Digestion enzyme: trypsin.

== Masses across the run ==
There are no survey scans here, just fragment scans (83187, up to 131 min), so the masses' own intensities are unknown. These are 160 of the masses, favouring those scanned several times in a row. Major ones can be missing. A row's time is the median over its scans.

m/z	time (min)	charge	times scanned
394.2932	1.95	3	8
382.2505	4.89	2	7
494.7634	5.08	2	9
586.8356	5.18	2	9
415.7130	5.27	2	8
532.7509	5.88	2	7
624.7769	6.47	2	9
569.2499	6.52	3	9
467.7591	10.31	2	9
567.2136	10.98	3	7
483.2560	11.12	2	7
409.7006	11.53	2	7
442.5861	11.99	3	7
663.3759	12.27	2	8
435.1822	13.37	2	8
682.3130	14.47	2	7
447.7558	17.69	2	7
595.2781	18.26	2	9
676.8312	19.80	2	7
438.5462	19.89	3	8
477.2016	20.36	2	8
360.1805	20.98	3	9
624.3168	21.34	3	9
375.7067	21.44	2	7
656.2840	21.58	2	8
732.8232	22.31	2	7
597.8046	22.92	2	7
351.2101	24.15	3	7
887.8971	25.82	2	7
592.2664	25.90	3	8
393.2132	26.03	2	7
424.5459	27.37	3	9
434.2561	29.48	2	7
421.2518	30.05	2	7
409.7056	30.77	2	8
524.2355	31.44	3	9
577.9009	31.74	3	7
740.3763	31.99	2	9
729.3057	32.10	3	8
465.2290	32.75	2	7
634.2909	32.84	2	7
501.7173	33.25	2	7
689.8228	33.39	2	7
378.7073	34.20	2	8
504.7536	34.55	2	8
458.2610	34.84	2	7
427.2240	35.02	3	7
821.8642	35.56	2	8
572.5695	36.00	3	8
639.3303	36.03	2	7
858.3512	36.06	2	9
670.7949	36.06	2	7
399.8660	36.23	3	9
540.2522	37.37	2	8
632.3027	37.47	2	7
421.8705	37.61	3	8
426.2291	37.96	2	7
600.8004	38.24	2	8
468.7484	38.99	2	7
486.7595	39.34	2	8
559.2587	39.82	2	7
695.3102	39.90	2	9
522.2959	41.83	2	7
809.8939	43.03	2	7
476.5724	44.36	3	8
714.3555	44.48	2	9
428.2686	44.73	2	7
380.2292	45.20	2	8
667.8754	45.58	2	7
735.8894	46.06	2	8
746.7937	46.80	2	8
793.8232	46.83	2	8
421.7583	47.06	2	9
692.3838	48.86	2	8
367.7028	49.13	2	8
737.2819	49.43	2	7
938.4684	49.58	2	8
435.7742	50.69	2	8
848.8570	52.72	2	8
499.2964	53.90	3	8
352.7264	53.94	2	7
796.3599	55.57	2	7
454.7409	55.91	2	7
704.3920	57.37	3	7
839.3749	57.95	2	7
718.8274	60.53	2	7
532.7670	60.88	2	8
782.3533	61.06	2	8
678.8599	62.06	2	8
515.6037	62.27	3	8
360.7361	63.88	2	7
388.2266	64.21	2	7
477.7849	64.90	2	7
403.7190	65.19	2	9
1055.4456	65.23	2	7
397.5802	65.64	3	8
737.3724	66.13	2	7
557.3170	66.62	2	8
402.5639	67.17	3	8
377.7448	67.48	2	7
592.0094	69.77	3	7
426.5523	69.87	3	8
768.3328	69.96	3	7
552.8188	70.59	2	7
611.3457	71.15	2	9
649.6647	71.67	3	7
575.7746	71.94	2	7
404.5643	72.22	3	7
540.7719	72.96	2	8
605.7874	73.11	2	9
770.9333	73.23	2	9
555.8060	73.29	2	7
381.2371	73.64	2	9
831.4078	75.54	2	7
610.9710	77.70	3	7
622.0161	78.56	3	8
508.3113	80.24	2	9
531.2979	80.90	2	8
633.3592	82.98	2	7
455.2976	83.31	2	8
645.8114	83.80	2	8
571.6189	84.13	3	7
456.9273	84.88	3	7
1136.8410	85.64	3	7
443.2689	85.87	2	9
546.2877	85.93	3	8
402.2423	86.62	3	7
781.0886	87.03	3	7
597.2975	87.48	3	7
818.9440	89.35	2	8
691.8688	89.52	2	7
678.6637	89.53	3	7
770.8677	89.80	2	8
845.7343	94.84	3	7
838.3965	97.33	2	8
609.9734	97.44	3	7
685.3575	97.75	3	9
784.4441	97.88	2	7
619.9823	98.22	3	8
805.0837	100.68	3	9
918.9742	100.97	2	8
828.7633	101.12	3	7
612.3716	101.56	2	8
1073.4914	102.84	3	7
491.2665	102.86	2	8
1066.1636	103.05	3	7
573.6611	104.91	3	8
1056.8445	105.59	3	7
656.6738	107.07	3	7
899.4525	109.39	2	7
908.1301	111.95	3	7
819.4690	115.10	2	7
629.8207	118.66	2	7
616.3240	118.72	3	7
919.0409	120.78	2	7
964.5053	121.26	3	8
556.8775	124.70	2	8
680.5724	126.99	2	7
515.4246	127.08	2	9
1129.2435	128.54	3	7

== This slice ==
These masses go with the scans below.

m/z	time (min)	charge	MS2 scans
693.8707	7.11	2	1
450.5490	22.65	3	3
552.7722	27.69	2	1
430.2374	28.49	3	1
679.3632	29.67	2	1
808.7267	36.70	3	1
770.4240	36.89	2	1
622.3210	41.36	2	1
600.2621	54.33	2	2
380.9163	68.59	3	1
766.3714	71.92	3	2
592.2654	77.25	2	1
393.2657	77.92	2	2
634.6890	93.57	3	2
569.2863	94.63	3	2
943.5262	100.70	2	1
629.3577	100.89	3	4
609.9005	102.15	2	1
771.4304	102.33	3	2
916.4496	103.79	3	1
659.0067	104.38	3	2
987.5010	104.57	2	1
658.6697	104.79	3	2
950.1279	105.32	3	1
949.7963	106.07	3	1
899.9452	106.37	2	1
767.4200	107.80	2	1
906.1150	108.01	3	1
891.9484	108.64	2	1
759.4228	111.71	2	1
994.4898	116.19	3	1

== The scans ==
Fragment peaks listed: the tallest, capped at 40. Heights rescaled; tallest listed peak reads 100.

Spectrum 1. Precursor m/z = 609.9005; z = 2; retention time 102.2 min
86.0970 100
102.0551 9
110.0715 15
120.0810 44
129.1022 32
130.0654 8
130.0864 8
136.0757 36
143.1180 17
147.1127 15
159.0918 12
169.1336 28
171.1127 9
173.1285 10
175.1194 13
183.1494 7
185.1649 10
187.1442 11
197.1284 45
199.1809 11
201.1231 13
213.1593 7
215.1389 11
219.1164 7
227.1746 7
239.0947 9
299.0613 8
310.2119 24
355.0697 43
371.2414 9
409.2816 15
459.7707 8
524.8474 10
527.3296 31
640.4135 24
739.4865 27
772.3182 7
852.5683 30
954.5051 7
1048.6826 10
What each peak is: -
Possible peptides: unidentified

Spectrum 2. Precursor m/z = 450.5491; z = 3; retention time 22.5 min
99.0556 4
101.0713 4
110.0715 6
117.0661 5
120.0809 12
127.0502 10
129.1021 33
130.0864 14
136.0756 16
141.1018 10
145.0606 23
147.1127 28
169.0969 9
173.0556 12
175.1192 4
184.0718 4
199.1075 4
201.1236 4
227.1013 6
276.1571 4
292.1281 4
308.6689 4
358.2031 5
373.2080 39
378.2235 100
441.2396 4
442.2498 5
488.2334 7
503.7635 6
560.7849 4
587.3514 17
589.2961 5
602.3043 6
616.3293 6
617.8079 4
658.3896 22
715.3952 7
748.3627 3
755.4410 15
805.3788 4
What each peak is: y3+ = 373.21 | y1-H2O+ = 129.10 | y1+ = 147.11 | a2+ = 145.06 | immonium Y = 136.08 | y1-NH3+ = 130.09 | b2+ = 173.06 | y4+ = 488.23 | y6+ = 715.40 | y8++ = 503.76 | y5+ = 616.33 | y10++ = 589.30 | y6++ = 358.20 | y2+ = 276.16 | y11++ = 617.81 | immonium Q = 101.07 | y5++ = 308.67 | y9++ = 560.78
Possible peptides:
- DGGNYQVKDPEK, probability 99%

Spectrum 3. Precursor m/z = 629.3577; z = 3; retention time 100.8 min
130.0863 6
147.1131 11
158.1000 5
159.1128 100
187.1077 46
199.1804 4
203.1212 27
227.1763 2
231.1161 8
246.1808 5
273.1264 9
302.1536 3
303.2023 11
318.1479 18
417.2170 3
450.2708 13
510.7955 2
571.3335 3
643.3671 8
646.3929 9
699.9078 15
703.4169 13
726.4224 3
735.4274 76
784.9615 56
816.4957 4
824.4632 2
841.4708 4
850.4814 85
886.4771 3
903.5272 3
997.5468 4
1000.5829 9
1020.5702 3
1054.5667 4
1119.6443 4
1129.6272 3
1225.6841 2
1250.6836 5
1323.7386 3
What each peak is: a2+ = 159.11 | y16++ = 850.48 | y14++ = 735.43 | y15++ = 784.96 | b2+ = 187.11 | VM-CO internal = 203.12 | b3+ = 318.15 | y13++ = 699.91 | y4+ = 450.27 | y7+ = 703.42 | y3+ = 303.20 | y1+ = 147.11 | y6+ = 646.39 | y10+ = 1000.58 | VM internal = 231.12 | y12++ = 643.37 | y1-NH3+ = 130.09 | y2+ = 246.18 | y16-H2O++ = 841.47 | y8+ = 816.50 | MVA internal = 302.15 | b4+ = 417.22 | y11+ = 1129.63 | b8+ = 886.48 | y9+ = 903.53 | y14-H2O++ = 726.42
Possible peptides:
- SVMVALREPSLGPVFGVK, probability 99%

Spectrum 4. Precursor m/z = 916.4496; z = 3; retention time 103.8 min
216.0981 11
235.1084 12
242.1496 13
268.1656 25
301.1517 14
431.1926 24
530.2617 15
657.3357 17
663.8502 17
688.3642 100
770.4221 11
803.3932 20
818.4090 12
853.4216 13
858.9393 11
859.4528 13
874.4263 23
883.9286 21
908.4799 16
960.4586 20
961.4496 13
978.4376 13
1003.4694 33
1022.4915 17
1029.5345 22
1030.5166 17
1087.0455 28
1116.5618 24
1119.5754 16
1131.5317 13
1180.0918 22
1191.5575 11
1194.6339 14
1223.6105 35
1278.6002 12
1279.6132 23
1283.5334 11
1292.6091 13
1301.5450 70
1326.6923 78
What each peak is: y6+ = 688.36 | y12+ = 1326.69 | y21++ = 1223.61 | y9+ = 1003.47 | y19++ = 1087.05 | y10+ = 1116.56 | y8+ = 874.43 | y18++ = 1029.53 | y20++ = 1180.09 | y7+ = 803.39 | y12++ = 663.85 | y16++ = 908.48 | b3+ = 301.15 | y15++ = 858.94 | QS internal = 216.10
Possible peptides:
- TAQSWDNQVDFKPLLEADPEVTSR isolated at M+1, probability 99%

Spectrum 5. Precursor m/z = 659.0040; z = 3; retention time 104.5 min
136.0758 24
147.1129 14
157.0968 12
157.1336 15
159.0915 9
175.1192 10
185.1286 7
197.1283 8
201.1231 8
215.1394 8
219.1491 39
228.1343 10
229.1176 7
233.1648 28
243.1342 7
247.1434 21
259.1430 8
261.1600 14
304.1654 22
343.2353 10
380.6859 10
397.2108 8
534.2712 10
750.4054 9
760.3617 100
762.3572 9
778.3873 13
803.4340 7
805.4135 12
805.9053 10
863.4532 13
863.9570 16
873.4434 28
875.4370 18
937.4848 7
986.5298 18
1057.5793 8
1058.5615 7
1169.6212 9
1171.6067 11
What each peak is: y6+ = 760.36 | VF-CO internal = 219.15 | y7+ = 873.44 | FL-CO internal = 233.16 | immonium Y = 136.08 | b3+ = 304.17 | VF internal = 247.14 | y8+ = 986.53 | AL-CO internal = 157.13 | FL internal = 261.16 | y1+ = 147.11 | b2+ = 157.10 | y10+ = 1171.61 | y6++ = 380.69 | y4+ = 534.27 | y9+ = 1057.58 | y3+ = 397.21 | LE-CO internal = 215.14 | AL internal = 185.13 | LE internal = 243.13
Possible peptides:
- GVFLEDAANALIPEHYSK isolated at M+1, probability 99%

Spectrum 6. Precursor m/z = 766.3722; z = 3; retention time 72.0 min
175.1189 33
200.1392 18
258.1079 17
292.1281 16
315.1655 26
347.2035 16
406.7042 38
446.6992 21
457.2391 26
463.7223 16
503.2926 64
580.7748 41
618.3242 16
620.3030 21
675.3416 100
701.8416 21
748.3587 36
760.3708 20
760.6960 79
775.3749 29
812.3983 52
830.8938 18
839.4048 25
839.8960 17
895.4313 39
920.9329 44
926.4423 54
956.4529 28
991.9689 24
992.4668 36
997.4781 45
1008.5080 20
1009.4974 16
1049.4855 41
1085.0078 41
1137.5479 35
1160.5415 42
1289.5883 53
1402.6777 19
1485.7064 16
What each peak is: y7+ = 675.34 | prec-NH3+++ = 760.70 | y5+ = 503.29 | y9+ = 926.44 | y12+ = 1289.59 | y8+ = 812.40 | y10+ = 997.48 | y16++ = 920.93 | y11+ = 1160.54 | y11++ = 580.77 | y20++ = 1085.01 | y19++ = 1049.49 | b8+ = 895.43 | y8++ = 406.70 | y18++ M+1 = 992.47 | b7+ = 748.36 | b10+ = 1137.55 | y1+ = 175.12 | y14++ = 775.37 | y17++ = 956.45 | b5+ = 457.24 | b3+ = 315.17 | y15++ = 839.40 | y18++ = 991.97 | y13++ = 701.84 | b6+ = 620.30 | b9+ = 1008.51 | prec-H2O+++ = 760.37 | y13+ = 1402.68 | y15-NH3++ = 830.89 | b2+ = 200.14 | ADA internal = 258.11 | y3+ = 347.20 | y9++ = 463.72 | y6+ = 618.32 | YQ internal = 292.13 | b13+ = 1485.71
Possible peptides:
- KADAAYQFIEYANHGDGVATR, probability 99%

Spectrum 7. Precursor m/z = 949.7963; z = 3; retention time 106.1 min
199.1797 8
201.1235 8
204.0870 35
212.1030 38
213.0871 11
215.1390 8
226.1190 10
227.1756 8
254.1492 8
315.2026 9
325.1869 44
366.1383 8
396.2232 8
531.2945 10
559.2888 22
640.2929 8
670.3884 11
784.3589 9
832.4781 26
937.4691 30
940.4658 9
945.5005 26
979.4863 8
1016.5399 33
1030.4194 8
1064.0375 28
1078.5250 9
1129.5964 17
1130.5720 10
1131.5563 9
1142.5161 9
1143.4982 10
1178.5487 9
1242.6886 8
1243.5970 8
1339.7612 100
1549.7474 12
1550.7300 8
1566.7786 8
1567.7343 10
What each peak is: y17++ = 937.47 | y20++ = 1064.04 | y14+ = 1549.75 | y3+ = 315.20 | y10+ = 1131.56 | y2-NH3+ = 201.12
Possible peptides:
- VC(+57.02)AELM(+15.99)PGVPQVGVFDTAFHQTMPAK isolated at M+1, probability 60%

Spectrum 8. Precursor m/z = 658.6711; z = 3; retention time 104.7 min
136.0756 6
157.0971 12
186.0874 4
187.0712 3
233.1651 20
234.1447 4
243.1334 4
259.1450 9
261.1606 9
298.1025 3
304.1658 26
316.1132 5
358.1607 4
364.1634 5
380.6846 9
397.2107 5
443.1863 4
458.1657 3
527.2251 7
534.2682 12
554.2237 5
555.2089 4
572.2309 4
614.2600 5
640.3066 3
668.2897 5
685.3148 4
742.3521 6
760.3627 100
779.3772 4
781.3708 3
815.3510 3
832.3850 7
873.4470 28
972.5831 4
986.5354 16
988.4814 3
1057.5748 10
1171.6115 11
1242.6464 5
What each peak is: y6+ = 760.36 | y7+ = 873.45 | b3+ = 304.17 | FL-CO internal = 233.17 | y8+ = 986.54 | y4+ = 534.27 | b2+ = 157.10 | y10+ = 1171.61 | y9+ = 1057.57 | y6++ = 380.68 | FL internal = 261.16 | PEHY internal = 527.23 | y6-H2O+ = 742.35 | immonium Y = 136.08 | PEHYS internal = 614.26 | EDA internal = 316.11 | y3+ = 397.21 | PEH internal = 364.16 | y11+ = 1242.65 | y14++ = 779.38 | y2+ = 234.14 | LE internal = 243.13 | AN internal = 186.09 | LED internal = 358.16 | b10+ = 988.48 | DA internal = 187.07 | EDA-H2O internal = 298.10
Possible peptides:
- GVFLEDAANALIPEHYSK, probability 99%

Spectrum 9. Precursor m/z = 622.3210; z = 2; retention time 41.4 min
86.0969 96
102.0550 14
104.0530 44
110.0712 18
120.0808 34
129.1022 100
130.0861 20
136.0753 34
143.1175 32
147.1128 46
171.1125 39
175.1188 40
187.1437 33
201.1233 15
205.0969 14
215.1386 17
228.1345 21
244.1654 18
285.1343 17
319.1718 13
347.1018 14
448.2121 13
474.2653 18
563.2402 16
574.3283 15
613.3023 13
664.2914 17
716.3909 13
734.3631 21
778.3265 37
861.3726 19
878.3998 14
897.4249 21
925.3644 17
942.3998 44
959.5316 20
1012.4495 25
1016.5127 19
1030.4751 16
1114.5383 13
What each peak is: immonium L/I = 86.10 | y1+ = 175.12 | b2+ = 228.13 | y9+ = 1016.51 | y4+ = 474.27 | immonium E = 102.06 | prec-H2O++ = 613.30 | y6+ = 716.39
Possible peptides:
- LNNGEEIVAER, probability 35%

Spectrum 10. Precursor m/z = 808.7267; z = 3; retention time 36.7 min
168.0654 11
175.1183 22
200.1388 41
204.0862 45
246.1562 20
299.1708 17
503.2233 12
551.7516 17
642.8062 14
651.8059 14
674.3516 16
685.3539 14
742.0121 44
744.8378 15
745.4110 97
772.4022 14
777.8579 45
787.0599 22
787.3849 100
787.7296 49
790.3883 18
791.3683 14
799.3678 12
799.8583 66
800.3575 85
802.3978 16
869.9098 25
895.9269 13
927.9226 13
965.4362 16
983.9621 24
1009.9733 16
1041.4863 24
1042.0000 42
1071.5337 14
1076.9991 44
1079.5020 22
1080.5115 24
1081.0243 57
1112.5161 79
What each peak is: y20++ = 1112.52 | y13++ = 777.86 | y20+++ = 742.01 | y19++ = 1077.00 | b2+ = 200.14 | y15++ = 869.91 | y17++ = 983.96 | y18++ = 1041.49 | b20-H2O++ = 1080.51 | y1+ = 175.12 | prec-CH4SO+++ = 787.06 | y2+ = 246.16 | y9++ = 551.75 | prec-H2O+++ = 802.40 | y8+ = 965.44 | b7+ = 685.35 | y11++ = 651.81 | y11-H2O++ = 642.81
Possible peptides:
- AKAADLDAIHDTVHEM(+15.99)AKDEAR isolated at M+1, probability 99%

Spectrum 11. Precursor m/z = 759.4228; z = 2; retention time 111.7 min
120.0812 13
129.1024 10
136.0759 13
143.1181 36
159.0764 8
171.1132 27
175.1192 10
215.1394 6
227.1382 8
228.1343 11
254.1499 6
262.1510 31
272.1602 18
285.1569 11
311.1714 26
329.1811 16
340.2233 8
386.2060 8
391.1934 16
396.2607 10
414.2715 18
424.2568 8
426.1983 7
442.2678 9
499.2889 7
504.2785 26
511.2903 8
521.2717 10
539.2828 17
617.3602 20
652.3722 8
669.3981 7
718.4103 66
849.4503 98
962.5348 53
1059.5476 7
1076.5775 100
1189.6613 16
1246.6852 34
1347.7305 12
What each peak is: y9+ = 1076.58 | y7+ = 849.45 | y6+ = 718.41 | y8+ = 962.53 | a2+ = 143.12 | y11+ = 1246.69 | y2+ = 262.15 | b2+ = 171.11 | b4-H2O+ = 311.17 | y4+ = 504.28 | y5+ = 617.36 | a5+ = 414.27 | b3+ = 272.16 | b6-NH3+ = 539.28 | b4+ = 329.18 | y3+ = 391.19 | y10+ = 1189.66 | y12+ = 1347.73 | LN internal = 228.13 | GLN internal = 285.16 | y1+ = 175.12 | b5+ = 442.27 | TG internal = 159.08 | b7-NH3+ = 652.37 | TGLN internal = 386.21 | b5-H2O+ = 424.26 | b7+ = 669.40 | y9-NH3+ = 1059.55 | b3-H2O+ = 254.15 | LT internal = 215.14
Possible peptides:
- GLTGLNLMTILESR, probability 99%

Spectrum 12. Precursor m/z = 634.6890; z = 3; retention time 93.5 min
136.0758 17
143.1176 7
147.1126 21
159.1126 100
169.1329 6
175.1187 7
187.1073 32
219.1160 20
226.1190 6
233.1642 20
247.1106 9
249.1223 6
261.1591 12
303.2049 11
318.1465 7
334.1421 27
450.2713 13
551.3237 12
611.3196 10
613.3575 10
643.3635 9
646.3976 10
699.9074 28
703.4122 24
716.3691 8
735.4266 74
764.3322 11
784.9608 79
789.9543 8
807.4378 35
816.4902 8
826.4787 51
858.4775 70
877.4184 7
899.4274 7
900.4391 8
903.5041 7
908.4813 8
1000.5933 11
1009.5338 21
Against scan 3, this peptide measures about 15.99 Da heavier. The peaks in common include scan 3's y4+, y6+, y7+, y8+, y12++, y13++, y14++ and y15++. Moved by the same mass, divided by the ion's charge: that scan's b3+ to 334.14, y16++ to 858.48.
What each peak is: a2+ = 159.11 | y15++ = 784.96 | y14++ = 735.43 | y16++ = 858.48 | y16-CH4SO++ = 826.48 | b2+ = 187.11 | y13++ = 699.91 | b3+ = 334.14 | y7+ = 703.41 | y1+ = 147.11 | VM(+15.99)-CO internal = 219.12 | y4+ = 450.27 | y3+ = 303.20 | y6+ = 646.40 | prec-CH4SO+++ = 613.36 | y12++ = 643.36 | VM(+15.99) internal = 247.11 | y8+ = 816.49 | M(+15.99)VA internal = 318.15
Possible peptides:
- SVM(+15.99)VALREPSLGPVFGVK, probability 99%

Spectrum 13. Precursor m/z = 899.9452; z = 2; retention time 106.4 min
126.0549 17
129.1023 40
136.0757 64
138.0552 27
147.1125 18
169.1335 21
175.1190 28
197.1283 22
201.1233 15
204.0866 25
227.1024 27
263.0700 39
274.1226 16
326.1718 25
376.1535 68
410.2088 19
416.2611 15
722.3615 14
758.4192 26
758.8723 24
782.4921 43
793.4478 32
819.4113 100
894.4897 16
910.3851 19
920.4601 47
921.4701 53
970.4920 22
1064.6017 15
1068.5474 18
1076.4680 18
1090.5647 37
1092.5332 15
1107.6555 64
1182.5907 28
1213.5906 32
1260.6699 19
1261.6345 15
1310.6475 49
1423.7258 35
What each peak is: b3+ = 376.15 | immonium Y = 136.08 | y8+ = 921.47 | y12+ = 1310.65 | b2+ = 263.07 | y13+ = 1423.73 | y1+ = 175.12 | y10+ = 1182.59 | y7+ = 758.42 | y9+ = 1068.55 | y3+ = 416.26
Possible peptides:
- M(+15.99)DILGANFYGAVDQIR, probability 99%

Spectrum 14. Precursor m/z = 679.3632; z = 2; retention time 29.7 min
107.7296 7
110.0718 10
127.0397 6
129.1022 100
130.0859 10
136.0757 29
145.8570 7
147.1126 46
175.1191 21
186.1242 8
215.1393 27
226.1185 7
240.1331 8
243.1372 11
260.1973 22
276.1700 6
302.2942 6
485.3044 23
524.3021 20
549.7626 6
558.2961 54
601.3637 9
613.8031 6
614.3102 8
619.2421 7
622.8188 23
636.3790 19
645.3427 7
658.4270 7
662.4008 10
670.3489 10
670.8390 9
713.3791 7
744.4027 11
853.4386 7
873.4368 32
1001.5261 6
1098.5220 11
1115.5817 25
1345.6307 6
What each peak is: y1-H2O+ = 129.10 | y10++ = 558.30 | y1+ = 147.11 | y7+ = 873.44 | a2+ = 215.14 | y10+ = 1115.58 | y11++ = 622.82 | y4+ = 485.30 | y2+ = 260.20 | b2+ = 243.14 | b10+ = 1098.52 | y6+ = 744.40 | y1-NH3+ = 130.09 | prec-H2O++ = 670.35 | prec-NH3++ = 670.84 | b6+ = 614.31 | GK internal = 186.12 | y5+ = 645.34 | PQ internal = 226.12 | b7+ = 713.38 | y8+ = 1001.53 | y11-H2O++ = 613.80 | b10++ = 549.76
Possible peptides:
- LEGGKEVC(+57.02)PQIK, probability 99%

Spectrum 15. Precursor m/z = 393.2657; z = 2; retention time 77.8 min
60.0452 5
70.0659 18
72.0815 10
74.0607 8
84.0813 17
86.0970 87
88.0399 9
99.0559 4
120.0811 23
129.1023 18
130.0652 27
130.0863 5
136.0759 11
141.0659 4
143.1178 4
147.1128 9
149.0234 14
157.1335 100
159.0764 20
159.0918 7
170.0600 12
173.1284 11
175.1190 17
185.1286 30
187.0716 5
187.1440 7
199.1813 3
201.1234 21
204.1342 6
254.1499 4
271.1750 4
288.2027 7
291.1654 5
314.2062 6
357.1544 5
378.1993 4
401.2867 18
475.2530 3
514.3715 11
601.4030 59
What each peak is: a2+ = 157.13 | immonium L/I = 86.10 | y5+ = 601.40 | b2+ = 185.13 | LS internal = 201.12 | y3+ = 401.29 | y1+ = 175.12 | y4+ = 514.37 | LS-CO internal = 173.13 | y2+ = 288.20 | LSL internal = 314.21 | immonium S = 60.05 | y2-NH3+ = 271.18 | b3-H2O+ = 254.15
Possible peptides:
- ALSLLIR, probability 85%

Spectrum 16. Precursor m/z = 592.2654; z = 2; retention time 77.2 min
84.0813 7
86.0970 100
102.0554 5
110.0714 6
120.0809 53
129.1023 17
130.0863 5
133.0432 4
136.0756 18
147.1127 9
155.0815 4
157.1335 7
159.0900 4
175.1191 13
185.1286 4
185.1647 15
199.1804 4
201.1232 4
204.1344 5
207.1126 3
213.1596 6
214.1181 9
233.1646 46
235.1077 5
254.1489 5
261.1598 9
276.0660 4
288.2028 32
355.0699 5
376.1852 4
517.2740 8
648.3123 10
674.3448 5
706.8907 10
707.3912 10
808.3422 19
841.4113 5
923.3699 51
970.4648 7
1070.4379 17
What each peak is: immonium L/I = 86.10 | immonium F = 120.08 | y7+ = 923.37 | a2+ = 233.16 | y2+ = 288.20 | y6+ = 808.34 | y8+ = 1070.44 | y1+ = 175.12 | y5+ = 648.31 | b2+ = 261.16 | y4+ = 517.27 | immonium C(cam) = 133.04 | b3+ = 376.19 | DC(+57.02) internal = 276.07
Possible peptides:
- IFDC(+57.02)MNDLR, probability 99%

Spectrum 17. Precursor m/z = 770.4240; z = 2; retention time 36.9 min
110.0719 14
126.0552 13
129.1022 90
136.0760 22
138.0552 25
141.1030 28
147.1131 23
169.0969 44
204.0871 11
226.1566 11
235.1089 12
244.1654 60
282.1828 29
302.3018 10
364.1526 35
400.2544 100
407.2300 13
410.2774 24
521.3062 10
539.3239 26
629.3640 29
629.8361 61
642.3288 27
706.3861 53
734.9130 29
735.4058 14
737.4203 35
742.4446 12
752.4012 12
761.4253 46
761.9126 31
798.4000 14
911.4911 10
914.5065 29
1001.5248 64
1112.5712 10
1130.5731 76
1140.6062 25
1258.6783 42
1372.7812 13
What each peak is: y4+ = 400.25 | y1-H2O+ = 129.10 | y12+ = 1130.57 | y11+ = 1001.52 | y13++ = 629.84 | prec-H2O++ = 761.43 | b2+ = 169.10 | y13+ = 1258.68 | prec-NH3++ = 761.91 | y10+ = 914.51 | y7+ = 629.36 | y15++ = 734.91 | b3+ = 282.18 | a2+ = 141.10 | b5+ = 539.32 | b12+ = 1140.61 | b4+ = 410.28 | y1+ = 147.11 | b8+ = 798.40 | y8+ = 742.44 | b5-H2O+ = 521.31 | y12-H2O+ = 1112.57 | b9+ = 911.49
Possible peptides:
- APIKESGDIAGTPGVK, probability 99%

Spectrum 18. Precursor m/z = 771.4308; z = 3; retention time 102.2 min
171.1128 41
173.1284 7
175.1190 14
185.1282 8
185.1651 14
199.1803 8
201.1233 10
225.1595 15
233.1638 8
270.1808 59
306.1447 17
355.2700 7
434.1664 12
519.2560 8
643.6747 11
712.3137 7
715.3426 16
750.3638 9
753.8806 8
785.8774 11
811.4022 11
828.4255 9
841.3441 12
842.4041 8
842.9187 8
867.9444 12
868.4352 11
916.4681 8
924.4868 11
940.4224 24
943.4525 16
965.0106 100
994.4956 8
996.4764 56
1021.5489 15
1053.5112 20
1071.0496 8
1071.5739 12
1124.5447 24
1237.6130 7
What each peak is: y17++ = 965.01 | b3+ = 270.18 | b2+ = 171.11 | y18++ = 1021.55
Possible peptides:
- VAVIPTNEELAIC(+57.02)RDTVALVK isolated at M+1, probability 60%

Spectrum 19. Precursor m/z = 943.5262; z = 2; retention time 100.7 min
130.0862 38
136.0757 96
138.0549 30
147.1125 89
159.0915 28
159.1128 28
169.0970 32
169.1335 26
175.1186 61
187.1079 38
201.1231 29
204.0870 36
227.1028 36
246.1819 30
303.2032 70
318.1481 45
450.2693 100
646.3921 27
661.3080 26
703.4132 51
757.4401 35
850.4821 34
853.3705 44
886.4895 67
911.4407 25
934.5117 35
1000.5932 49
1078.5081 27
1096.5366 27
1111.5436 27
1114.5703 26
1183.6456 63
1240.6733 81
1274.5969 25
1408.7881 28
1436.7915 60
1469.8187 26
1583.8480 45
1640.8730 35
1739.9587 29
Same neutral mass as scan 3, at another charge and at about the same time. The peaks in common include that scan's y1+, y2+, y3+, y4+, y6+, y7+, y10+ and y16++.
What each peak is: y4+ = 450.27 | y1+ = 147.11 | b12+ = 1240.67 | y3+ = 303.20 | b8+ = 886.49 | b11+ = 1183.65 | b14+ = 1436.79 | y7+ = 703.41 | y10+ = 1000.59 | b3+ = 318.15 | b15+ = 1583.85 | y1-NH3+ = 130.09 | b2+ = 187.11 | EP internal = 227.10 | b7+ = 757.44 | b16+ = 1640.87 | y16++ = 850.48 | b2-H2O+ = 169.10 | y2+ = 246.18 | b17+ = 1739.96 | SL internal = 201.12 | a2+ = 159.11 | y6+ = 646.39
Possible peptides:
- SVMVALREPSLGPVFGVK, probability 90%

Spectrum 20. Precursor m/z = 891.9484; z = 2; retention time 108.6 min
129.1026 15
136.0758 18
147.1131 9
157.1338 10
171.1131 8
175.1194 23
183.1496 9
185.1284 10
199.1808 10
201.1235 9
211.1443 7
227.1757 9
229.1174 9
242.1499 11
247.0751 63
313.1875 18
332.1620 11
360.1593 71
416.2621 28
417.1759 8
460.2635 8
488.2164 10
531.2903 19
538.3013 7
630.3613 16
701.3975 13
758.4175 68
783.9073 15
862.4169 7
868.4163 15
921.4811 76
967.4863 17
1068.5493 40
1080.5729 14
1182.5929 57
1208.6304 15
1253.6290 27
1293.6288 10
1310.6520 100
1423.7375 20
Compared with scan 13, this peptide measures about 15.99 Da lighter. Shared peaks include scan 13's y1+, y3+, y7+, y8+, y9+, y10+, y12+ and y13+. Shifted by that mass: that scan's b2+ to 247.08, b3+ to 360.16.
What each peak is: y12+ = 1310.65 | y8+ = 921.48 | b3+ = 360.16 | y7+ = 758.42 | b2+ = 247.08 | y10+ = 1182.59 | y9+ = 1068.55 | y3+ = 416.26 | y11+ = 1253.63 | y1+ = 175.12 | y13+ = 1423.74 | y4+ = 531.29 | immonium Y = 136.08 | y5+ = 630.36 | y6+ = 701.40 | QI internal = 242.15 | a3+ = 332.16 | y12-NH3+ = 1293.63 | IL-CO internal = 199.18 | DI-CO internal = 201.12 | IL internal = 227.18 | DI internal = 229.12 | LG internal = 171.11 | b8+ = 862.42
Possible peptides:
- MDILGANFYGAVDQIR, probability 99%

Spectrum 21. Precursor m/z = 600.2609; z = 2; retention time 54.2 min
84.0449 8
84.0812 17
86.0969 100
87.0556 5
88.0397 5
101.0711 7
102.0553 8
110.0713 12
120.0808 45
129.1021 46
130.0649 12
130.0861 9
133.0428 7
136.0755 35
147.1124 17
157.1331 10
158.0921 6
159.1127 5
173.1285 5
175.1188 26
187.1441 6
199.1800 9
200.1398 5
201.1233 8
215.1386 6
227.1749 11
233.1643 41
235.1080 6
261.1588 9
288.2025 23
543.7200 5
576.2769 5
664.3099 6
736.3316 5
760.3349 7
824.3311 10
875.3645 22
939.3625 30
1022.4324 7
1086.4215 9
Compared with scan 16, the neutral mass is about 15.99 Da heavier. The peaks in common include scan 16's b2+, y1+ and y2+. Moved by the same mass: scan 16's y5+ to 664.31, y6+ to 824.33, y7+ to 939.36, y8+ to 1086.42.
What each peak is: immonium L/I = 86.10 | immonium F = 120.08 | a2+ = 233.16 | y7+ = 939.36 | y1+ = 175.12 | y2+ = 288.20 | y7-CH4SO+ = 875.36 | y6+ = 824.33 | y8+ = 1086.42 | b2+ = 261.16 | y6-CH4SO+ = 760.33 | immonium C(cam) = 133.04 | y8-CH4SO+ = 1022.43 | y1-NH3+ = 158.09 | y5+ = 664.31 | immonium N = 87.06 | immonium D = 88.04 | y8++ = 543.72
Possible peptides:
- IFDC(+57.02)M(+15.99)NDLR, probability 98%

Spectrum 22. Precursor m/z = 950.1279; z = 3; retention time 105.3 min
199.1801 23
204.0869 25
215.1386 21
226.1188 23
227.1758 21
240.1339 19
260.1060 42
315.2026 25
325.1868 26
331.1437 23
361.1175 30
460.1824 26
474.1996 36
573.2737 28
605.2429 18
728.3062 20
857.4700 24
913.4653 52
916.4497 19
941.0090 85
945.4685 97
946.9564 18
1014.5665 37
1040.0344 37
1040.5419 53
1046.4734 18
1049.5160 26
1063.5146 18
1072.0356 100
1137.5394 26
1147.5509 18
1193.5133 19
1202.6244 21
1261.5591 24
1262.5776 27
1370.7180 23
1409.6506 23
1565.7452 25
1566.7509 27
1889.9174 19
What each peak is: y20++ = 1072.04 | y17++ = 945.47 | y20-CH4SO++ M+1 = 1040.54 | y17-CH4SO++ = 913.47 | b2+ = 260.11 | y20-CH4SO++ = 1040.03 | C(+57.02)AEL internal = 474.20 | C(+57.02)AE internal = 361.12 | b5+ = 573.27 | y11+ = 1262.58 | b15-H2O+ = 1566.75 | y21++ = 1137.54 | b4+ = 460.18 | VPQ internal = 325.19 | y3+ = 315.20 | y14+ = 1565.75 | b3+ = 331.14 | PQ internal = 226.12 | y12+ = 1409.65 | y17+ = 1889.92 | y20-NH3++ = 1063.51 | y10+ = 1147.55
Possible peptides:
- VC(+57.02)AELMPGVPQVGVFDTAFHQTM(+15.99)PAK isolated at M+2, probability 85%

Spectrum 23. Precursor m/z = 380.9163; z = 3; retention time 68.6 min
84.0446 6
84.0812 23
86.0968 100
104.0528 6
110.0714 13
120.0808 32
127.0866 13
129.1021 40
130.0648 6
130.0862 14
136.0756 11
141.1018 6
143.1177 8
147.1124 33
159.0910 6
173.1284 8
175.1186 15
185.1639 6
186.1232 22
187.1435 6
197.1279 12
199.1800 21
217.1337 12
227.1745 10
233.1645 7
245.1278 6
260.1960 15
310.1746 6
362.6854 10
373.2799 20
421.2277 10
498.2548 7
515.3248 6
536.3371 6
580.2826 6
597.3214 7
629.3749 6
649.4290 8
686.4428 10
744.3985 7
What each peak is: immonium L/I = 86.10 | y1-H2O+ = 129.10 | y1+ = 147.11 | immonium K-NH3 = 84.08 | a2+ = 186.12 | y3+ = 373.28 | y2+ = 260.20 | y1-NH3+ = 130.09 | y6+ = 686.44 | b3-NH3+ = 310.17 | y3++ = 187.14
Possible peptides:
- NVIKDVVLLK, probability 90%

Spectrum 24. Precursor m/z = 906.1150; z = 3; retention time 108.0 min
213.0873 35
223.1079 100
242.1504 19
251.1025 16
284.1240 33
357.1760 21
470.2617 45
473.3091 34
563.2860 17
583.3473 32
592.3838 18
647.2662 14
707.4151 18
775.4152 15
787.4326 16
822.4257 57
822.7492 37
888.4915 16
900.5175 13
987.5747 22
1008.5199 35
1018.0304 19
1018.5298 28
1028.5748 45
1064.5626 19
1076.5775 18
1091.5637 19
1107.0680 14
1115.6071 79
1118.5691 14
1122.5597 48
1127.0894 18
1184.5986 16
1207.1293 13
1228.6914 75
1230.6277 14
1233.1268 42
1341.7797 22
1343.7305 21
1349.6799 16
What each peak is: a2+ = 223.11 | y9+ = 1122.56 | y21++ = 1233.13 | y8+ = 1008.52 | PDA internal = 284.12 | y17++ M+1 = 1018.53 | y18++ = 1091.56 | y17++ = 1018.03 | y19++ = 1127.09 | y6+ = 707.42 | y5+ = 592.38 | b2+ = 251.10 | y20++ = 1184.60 | y11+ = 1349.68 | PDAFTD internal = 647.27 | y19-NH3++ = 1118.57
Possible peptides:
- SYPDAFTDLKDININWDDFGKLK isolated at M+1, probability 99%

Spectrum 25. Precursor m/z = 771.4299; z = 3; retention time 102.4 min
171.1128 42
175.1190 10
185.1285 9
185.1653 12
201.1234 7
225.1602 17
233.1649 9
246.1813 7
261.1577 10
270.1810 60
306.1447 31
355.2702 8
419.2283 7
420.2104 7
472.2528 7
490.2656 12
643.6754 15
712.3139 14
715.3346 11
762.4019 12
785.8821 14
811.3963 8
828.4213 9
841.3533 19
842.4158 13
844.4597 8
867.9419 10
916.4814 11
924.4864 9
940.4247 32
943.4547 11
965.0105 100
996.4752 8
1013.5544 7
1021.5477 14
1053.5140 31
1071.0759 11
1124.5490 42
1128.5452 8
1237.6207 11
What each peak is: y17++ = 965.01 | b3+ = 270.18 | b2+ = 171.11 | y18++ = 1021.55 | y16++ = 916.48 | y19++ = 1071.08 | y2+ = 246.18 | RDTV internal = 472.25
Possible peptides:
- VAVIPTNEELAIC(+57.02)RDTVALVK isolated at M+1, probability 90%

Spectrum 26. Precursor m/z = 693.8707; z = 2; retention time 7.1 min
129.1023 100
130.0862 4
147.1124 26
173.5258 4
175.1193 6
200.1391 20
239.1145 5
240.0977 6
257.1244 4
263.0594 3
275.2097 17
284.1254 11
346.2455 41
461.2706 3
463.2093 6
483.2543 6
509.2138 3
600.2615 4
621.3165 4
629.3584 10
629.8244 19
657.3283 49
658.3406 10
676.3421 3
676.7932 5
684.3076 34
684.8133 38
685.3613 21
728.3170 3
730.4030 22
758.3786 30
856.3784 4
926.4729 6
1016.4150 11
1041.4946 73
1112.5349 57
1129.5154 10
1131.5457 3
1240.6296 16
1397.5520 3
What each peak is: y1-H2O+ = 129.10 | b10+ = 1041.49 | b11+ = 1112.53 | b6+ = 657.33 | y3+ = 346.25 | b7+ = 758.38 | y1+ = 147.11 | y7+ = 730.40 | prec-NH3++ = 685.36 | AK internal = 200.14 | y2+ = 275.21 | b12+ = 1240.63 | PAD internal = 284.13 | y6+ = 629.36 | b9+ = 926.47 | PADAK internal = 483.25 | y1-NH3+ = 130.09 | y11+ = 1131.55 | y4+ = 461.27
Possible peptides:
- VRTNADTPADAKK, probability 99%

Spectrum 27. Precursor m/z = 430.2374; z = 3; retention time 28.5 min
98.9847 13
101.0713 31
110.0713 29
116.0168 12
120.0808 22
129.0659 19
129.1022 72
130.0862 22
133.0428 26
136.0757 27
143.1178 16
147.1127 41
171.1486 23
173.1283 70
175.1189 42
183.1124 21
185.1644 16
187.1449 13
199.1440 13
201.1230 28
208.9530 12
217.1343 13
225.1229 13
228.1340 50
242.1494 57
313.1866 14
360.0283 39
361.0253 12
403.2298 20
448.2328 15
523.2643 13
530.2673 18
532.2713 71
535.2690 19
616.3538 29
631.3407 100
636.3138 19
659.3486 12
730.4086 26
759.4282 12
What each peak is: -
Possible peptides: unidentified

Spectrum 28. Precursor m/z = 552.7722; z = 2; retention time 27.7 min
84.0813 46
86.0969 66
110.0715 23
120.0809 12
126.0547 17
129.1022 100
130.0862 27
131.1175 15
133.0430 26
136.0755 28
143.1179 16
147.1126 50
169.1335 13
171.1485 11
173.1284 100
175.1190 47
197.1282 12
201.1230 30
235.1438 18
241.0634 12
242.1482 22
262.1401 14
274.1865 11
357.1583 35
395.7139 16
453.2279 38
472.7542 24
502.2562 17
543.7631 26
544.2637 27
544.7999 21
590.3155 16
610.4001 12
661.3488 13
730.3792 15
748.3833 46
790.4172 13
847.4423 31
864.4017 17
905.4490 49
What each peak is: y1-H2O+ = 129.10 | immonium L/I = 86.10 | y1+ = 147.11 | immonium K-NH3 = 84.08 | y7+ = 748.38 | b3+ = 357.16 | y8+ = 847.44 | prec-NH3++ = 544.26 | y1-NH3+ = 130.09 | a1+ = 133.04 | prec-H2O++ = 543.76 | y9++ = 472.75 | y5+ = 590.32 | y7-H2O+ = 730.38 | y2+ = 262.14
Possible peptides:
- C(+57.02)PVGTSQLDK, probability 99%

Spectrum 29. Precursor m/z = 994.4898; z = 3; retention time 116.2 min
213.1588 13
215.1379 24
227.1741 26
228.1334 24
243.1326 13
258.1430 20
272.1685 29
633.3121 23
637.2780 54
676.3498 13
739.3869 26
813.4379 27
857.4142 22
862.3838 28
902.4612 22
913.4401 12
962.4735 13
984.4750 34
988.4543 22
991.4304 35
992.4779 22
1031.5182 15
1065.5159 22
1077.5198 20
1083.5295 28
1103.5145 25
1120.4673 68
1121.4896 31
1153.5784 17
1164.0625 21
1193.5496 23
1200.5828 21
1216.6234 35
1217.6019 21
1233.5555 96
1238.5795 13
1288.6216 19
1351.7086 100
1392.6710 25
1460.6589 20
What each peak is: y10+ = 1233.56 | y9+ = 1120.47 | y8+ = 991.43 | b10+ = 1083.53 | y7+ = 862.38 | b8-H2O+ = 739.39 | y5+ = 633.31 | b10-H2O+ = 1065.52 | b9-H2O+ = 902.46 | b3+ = 258.14 | y12+ = 1460.66 | y19-H2O++ = 1153.58 | y17++ = 1031.52
Possible peptides:
- SIGVTEAVYYPVLENILEENDTLEDR, probability 90%

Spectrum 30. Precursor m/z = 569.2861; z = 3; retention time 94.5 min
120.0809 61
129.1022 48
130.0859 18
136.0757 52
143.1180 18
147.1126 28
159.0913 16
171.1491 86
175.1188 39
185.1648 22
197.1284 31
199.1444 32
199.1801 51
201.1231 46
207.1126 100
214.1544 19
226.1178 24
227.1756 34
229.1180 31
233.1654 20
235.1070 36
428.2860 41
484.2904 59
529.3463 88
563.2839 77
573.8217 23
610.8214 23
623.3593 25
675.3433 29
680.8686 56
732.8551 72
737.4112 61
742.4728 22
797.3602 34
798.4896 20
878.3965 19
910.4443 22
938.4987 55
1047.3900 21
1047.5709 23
What each peak is: y5+ = 529.35 | prec-H2O+++ = 563.28 | y14++ = 732.86 | y1+ = 175.12 | y13++ = 675.34 | y12++ = 610.82 | b10-NH3+ = 1047.39 | a2+ = 214.15
Possible peptides:
- QLDEAQAGDNIGALLR and a sodium ion in place of a proton (+21.982 Da), position not fixed by the fragments, probability 40%

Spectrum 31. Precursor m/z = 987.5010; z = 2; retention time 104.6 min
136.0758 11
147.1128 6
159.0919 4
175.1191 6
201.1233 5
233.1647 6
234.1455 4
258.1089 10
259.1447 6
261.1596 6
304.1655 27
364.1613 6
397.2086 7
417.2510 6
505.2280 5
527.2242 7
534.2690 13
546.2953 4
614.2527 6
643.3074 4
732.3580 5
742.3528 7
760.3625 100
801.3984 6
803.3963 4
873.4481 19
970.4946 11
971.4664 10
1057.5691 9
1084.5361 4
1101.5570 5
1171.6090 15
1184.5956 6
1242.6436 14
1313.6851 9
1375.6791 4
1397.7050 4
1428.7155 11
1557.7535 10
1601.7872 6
The same neutral mass as scan 8, at another charge and at about the same time. Recurring here: that scan's y2+, y3+, y4+, y6+, y7+, y9+, y10+ and y11+.
What each peak is: y6+ = 760.36 | b3+ = 304.17 | y7+ = 873.45 | y10+ = 1171.61 | y11+ = 1242.64 | y4+ = 534.27 | y13+ = 1428.72 | immonium Y = 136.08 | DAA internal = 258.11 | y14+ = 1557.75 | y9+ = 1057.57 | y12+ = 1313.69 | PEHY internal = 527.22 | y6-H2O+ = 742.35 | y3+ = 397.21 | FL-CO internal = 233.16 | FL internal = 261.16 | y1+ = 147.11 | PEH internal = 364.16 | b4+ = 417.25 | b7+ = 732.36 | b11+ = 1101.56 | FLED internal = 505.23 | b8+ = 803.40 | y2+ = 234.15 | b6-H2O+ = 643.31 | b11-NH3+ = 1084.54 | b5+ = 546.30
Possible peptides:
- GVFLEDAANALIPEHYSK, probability 99%

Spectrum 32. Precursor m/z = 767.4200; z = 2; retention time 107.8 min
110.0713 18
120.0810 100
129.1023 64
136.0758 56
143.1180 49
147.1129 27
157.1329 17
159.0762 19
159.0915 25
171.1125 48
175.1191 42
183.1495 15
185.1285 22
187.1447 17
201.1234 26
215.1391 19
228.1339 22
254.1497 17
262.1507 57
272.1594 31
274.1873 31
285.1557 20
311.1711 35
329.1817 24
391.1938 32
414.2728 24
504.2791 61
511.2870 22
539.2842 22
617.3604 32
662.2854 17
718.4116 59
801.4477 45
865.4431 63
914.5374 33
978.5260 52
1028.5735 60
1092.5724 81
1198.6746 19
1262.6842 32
Against scan 11, the neutral mass is about 15.99 Da heavier. Recurring here: that scan's b3+, b4+, y1+, y2+, y3+, y4+, y5+ and y6+. Moved by the same mass: scan 11's y7+ to 865.44, y8+ to 978.53, y9+ to 1092.57, y11+ to 1262.68.
What each peak is: y9+ = 1092.57 | y7+ = 865.44 | y4+ = 504.28 | y9-CH4SO+ = 1028.57 | y6+ = 718.41 | y2+ = 262.15 | y8+ = 978.53 | a2+ = 143.12 | b2+ = 171.11 | y7-CH4SO+ = 801.45 | y1+ = 175.12 | b4-H2O+ = 311.17 | y3+ = 391.19 | y5+ = 617.36 | y11+ = 1262.68 | b3+ = 272.16 | b4+ = 329.18 | b6-NH3+ = 539.28 | LN internal = 228.13 | GLN internal = 285.16 | LT internal = 215.14 | y11-CH4SO+ = 1198.67 | TG internal = 159.08 | LT-CO internal = 187.14 | b3-H2O+ = 254.15
Possible peptides:
- GLTGLNLM(+15.99)TILESR, probability 99%

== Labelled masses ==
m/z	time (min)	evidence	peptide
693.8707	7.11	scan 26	VRTNADTPADAKK
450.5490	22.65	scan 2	DGGNYQVKDPEK
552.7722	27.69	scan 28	C(+57.02)PVGTSQLDK
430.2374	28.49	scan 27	not assigned
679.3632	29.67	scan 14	LEGGKEVC(+57.02)PQIK
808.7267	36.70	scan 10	AKAADLDAIHDTVHEM(+15.99)AKDEAR isolated at M+1
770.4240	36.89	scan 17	APIKESGDIAGTPGVK
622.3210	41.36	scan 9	LNNGEEIVAER (only a guess)
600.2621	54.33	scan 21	IFDC(+57.02)M(+15.99)NDLR
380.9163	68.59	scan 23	NVIKDVVLLK
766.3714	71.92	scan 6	KADAAYQFIEYANHGDGVATR
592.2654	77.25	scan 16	IFDC(+57.02)MNDLR
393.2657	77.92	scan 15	ALSLLIR
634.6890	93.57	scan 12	SVM(+15.99)VALREPSLGPVFGVK
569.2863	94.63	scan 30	QLDEAQAGDNIGALLR with a sodium ion in place of a proton (+21.982 Da); the site is not settled (only a guess)
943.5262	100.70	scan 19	SVMVALREPSLGPVFGVK
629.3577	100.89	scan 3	SVMVALREPSLGPVFGVK
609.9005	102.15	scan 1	not assigned
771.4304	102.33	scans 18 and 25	VAVIPTNEELAIC(+57.02)RDTVALVK isolated at M+1
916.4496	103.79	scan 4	TAQSWDNQVDFKPLLEADPEVTSR isolated at M+1
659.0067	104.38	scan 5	GVFLEDAANALIPEHYSK isolated at M+1
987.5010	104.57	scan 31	GVFLEDAANALIPEHYSK
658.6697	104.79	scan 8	GVFLEDAANALIPEHYSK
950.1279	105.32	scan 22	VC(+57.02)AELMPGVPQVGVFDTAFHQTM(+15.99)PAK isolated at M+2
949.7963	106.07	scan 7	VC(+57.02)AELM(+15.99)PGVPQVGVFDTAFHQTMPAK isolated at M+1 (uncertain)
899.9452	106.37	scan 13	M(+15.99)DILGANFYGAVDQIR
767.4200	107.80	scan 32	GLTGLNLM(+15.99)TILESR
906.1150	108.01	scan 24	SYPDAFTDLKDININWDDFGKLK isolated at M+1
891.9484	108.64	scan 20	MDILGANFYGAVDQIR
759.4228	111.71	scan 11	GLTGLNLMTILESR
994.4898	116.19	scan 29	SIGVTEAVYYPVLENILEENDTLEDR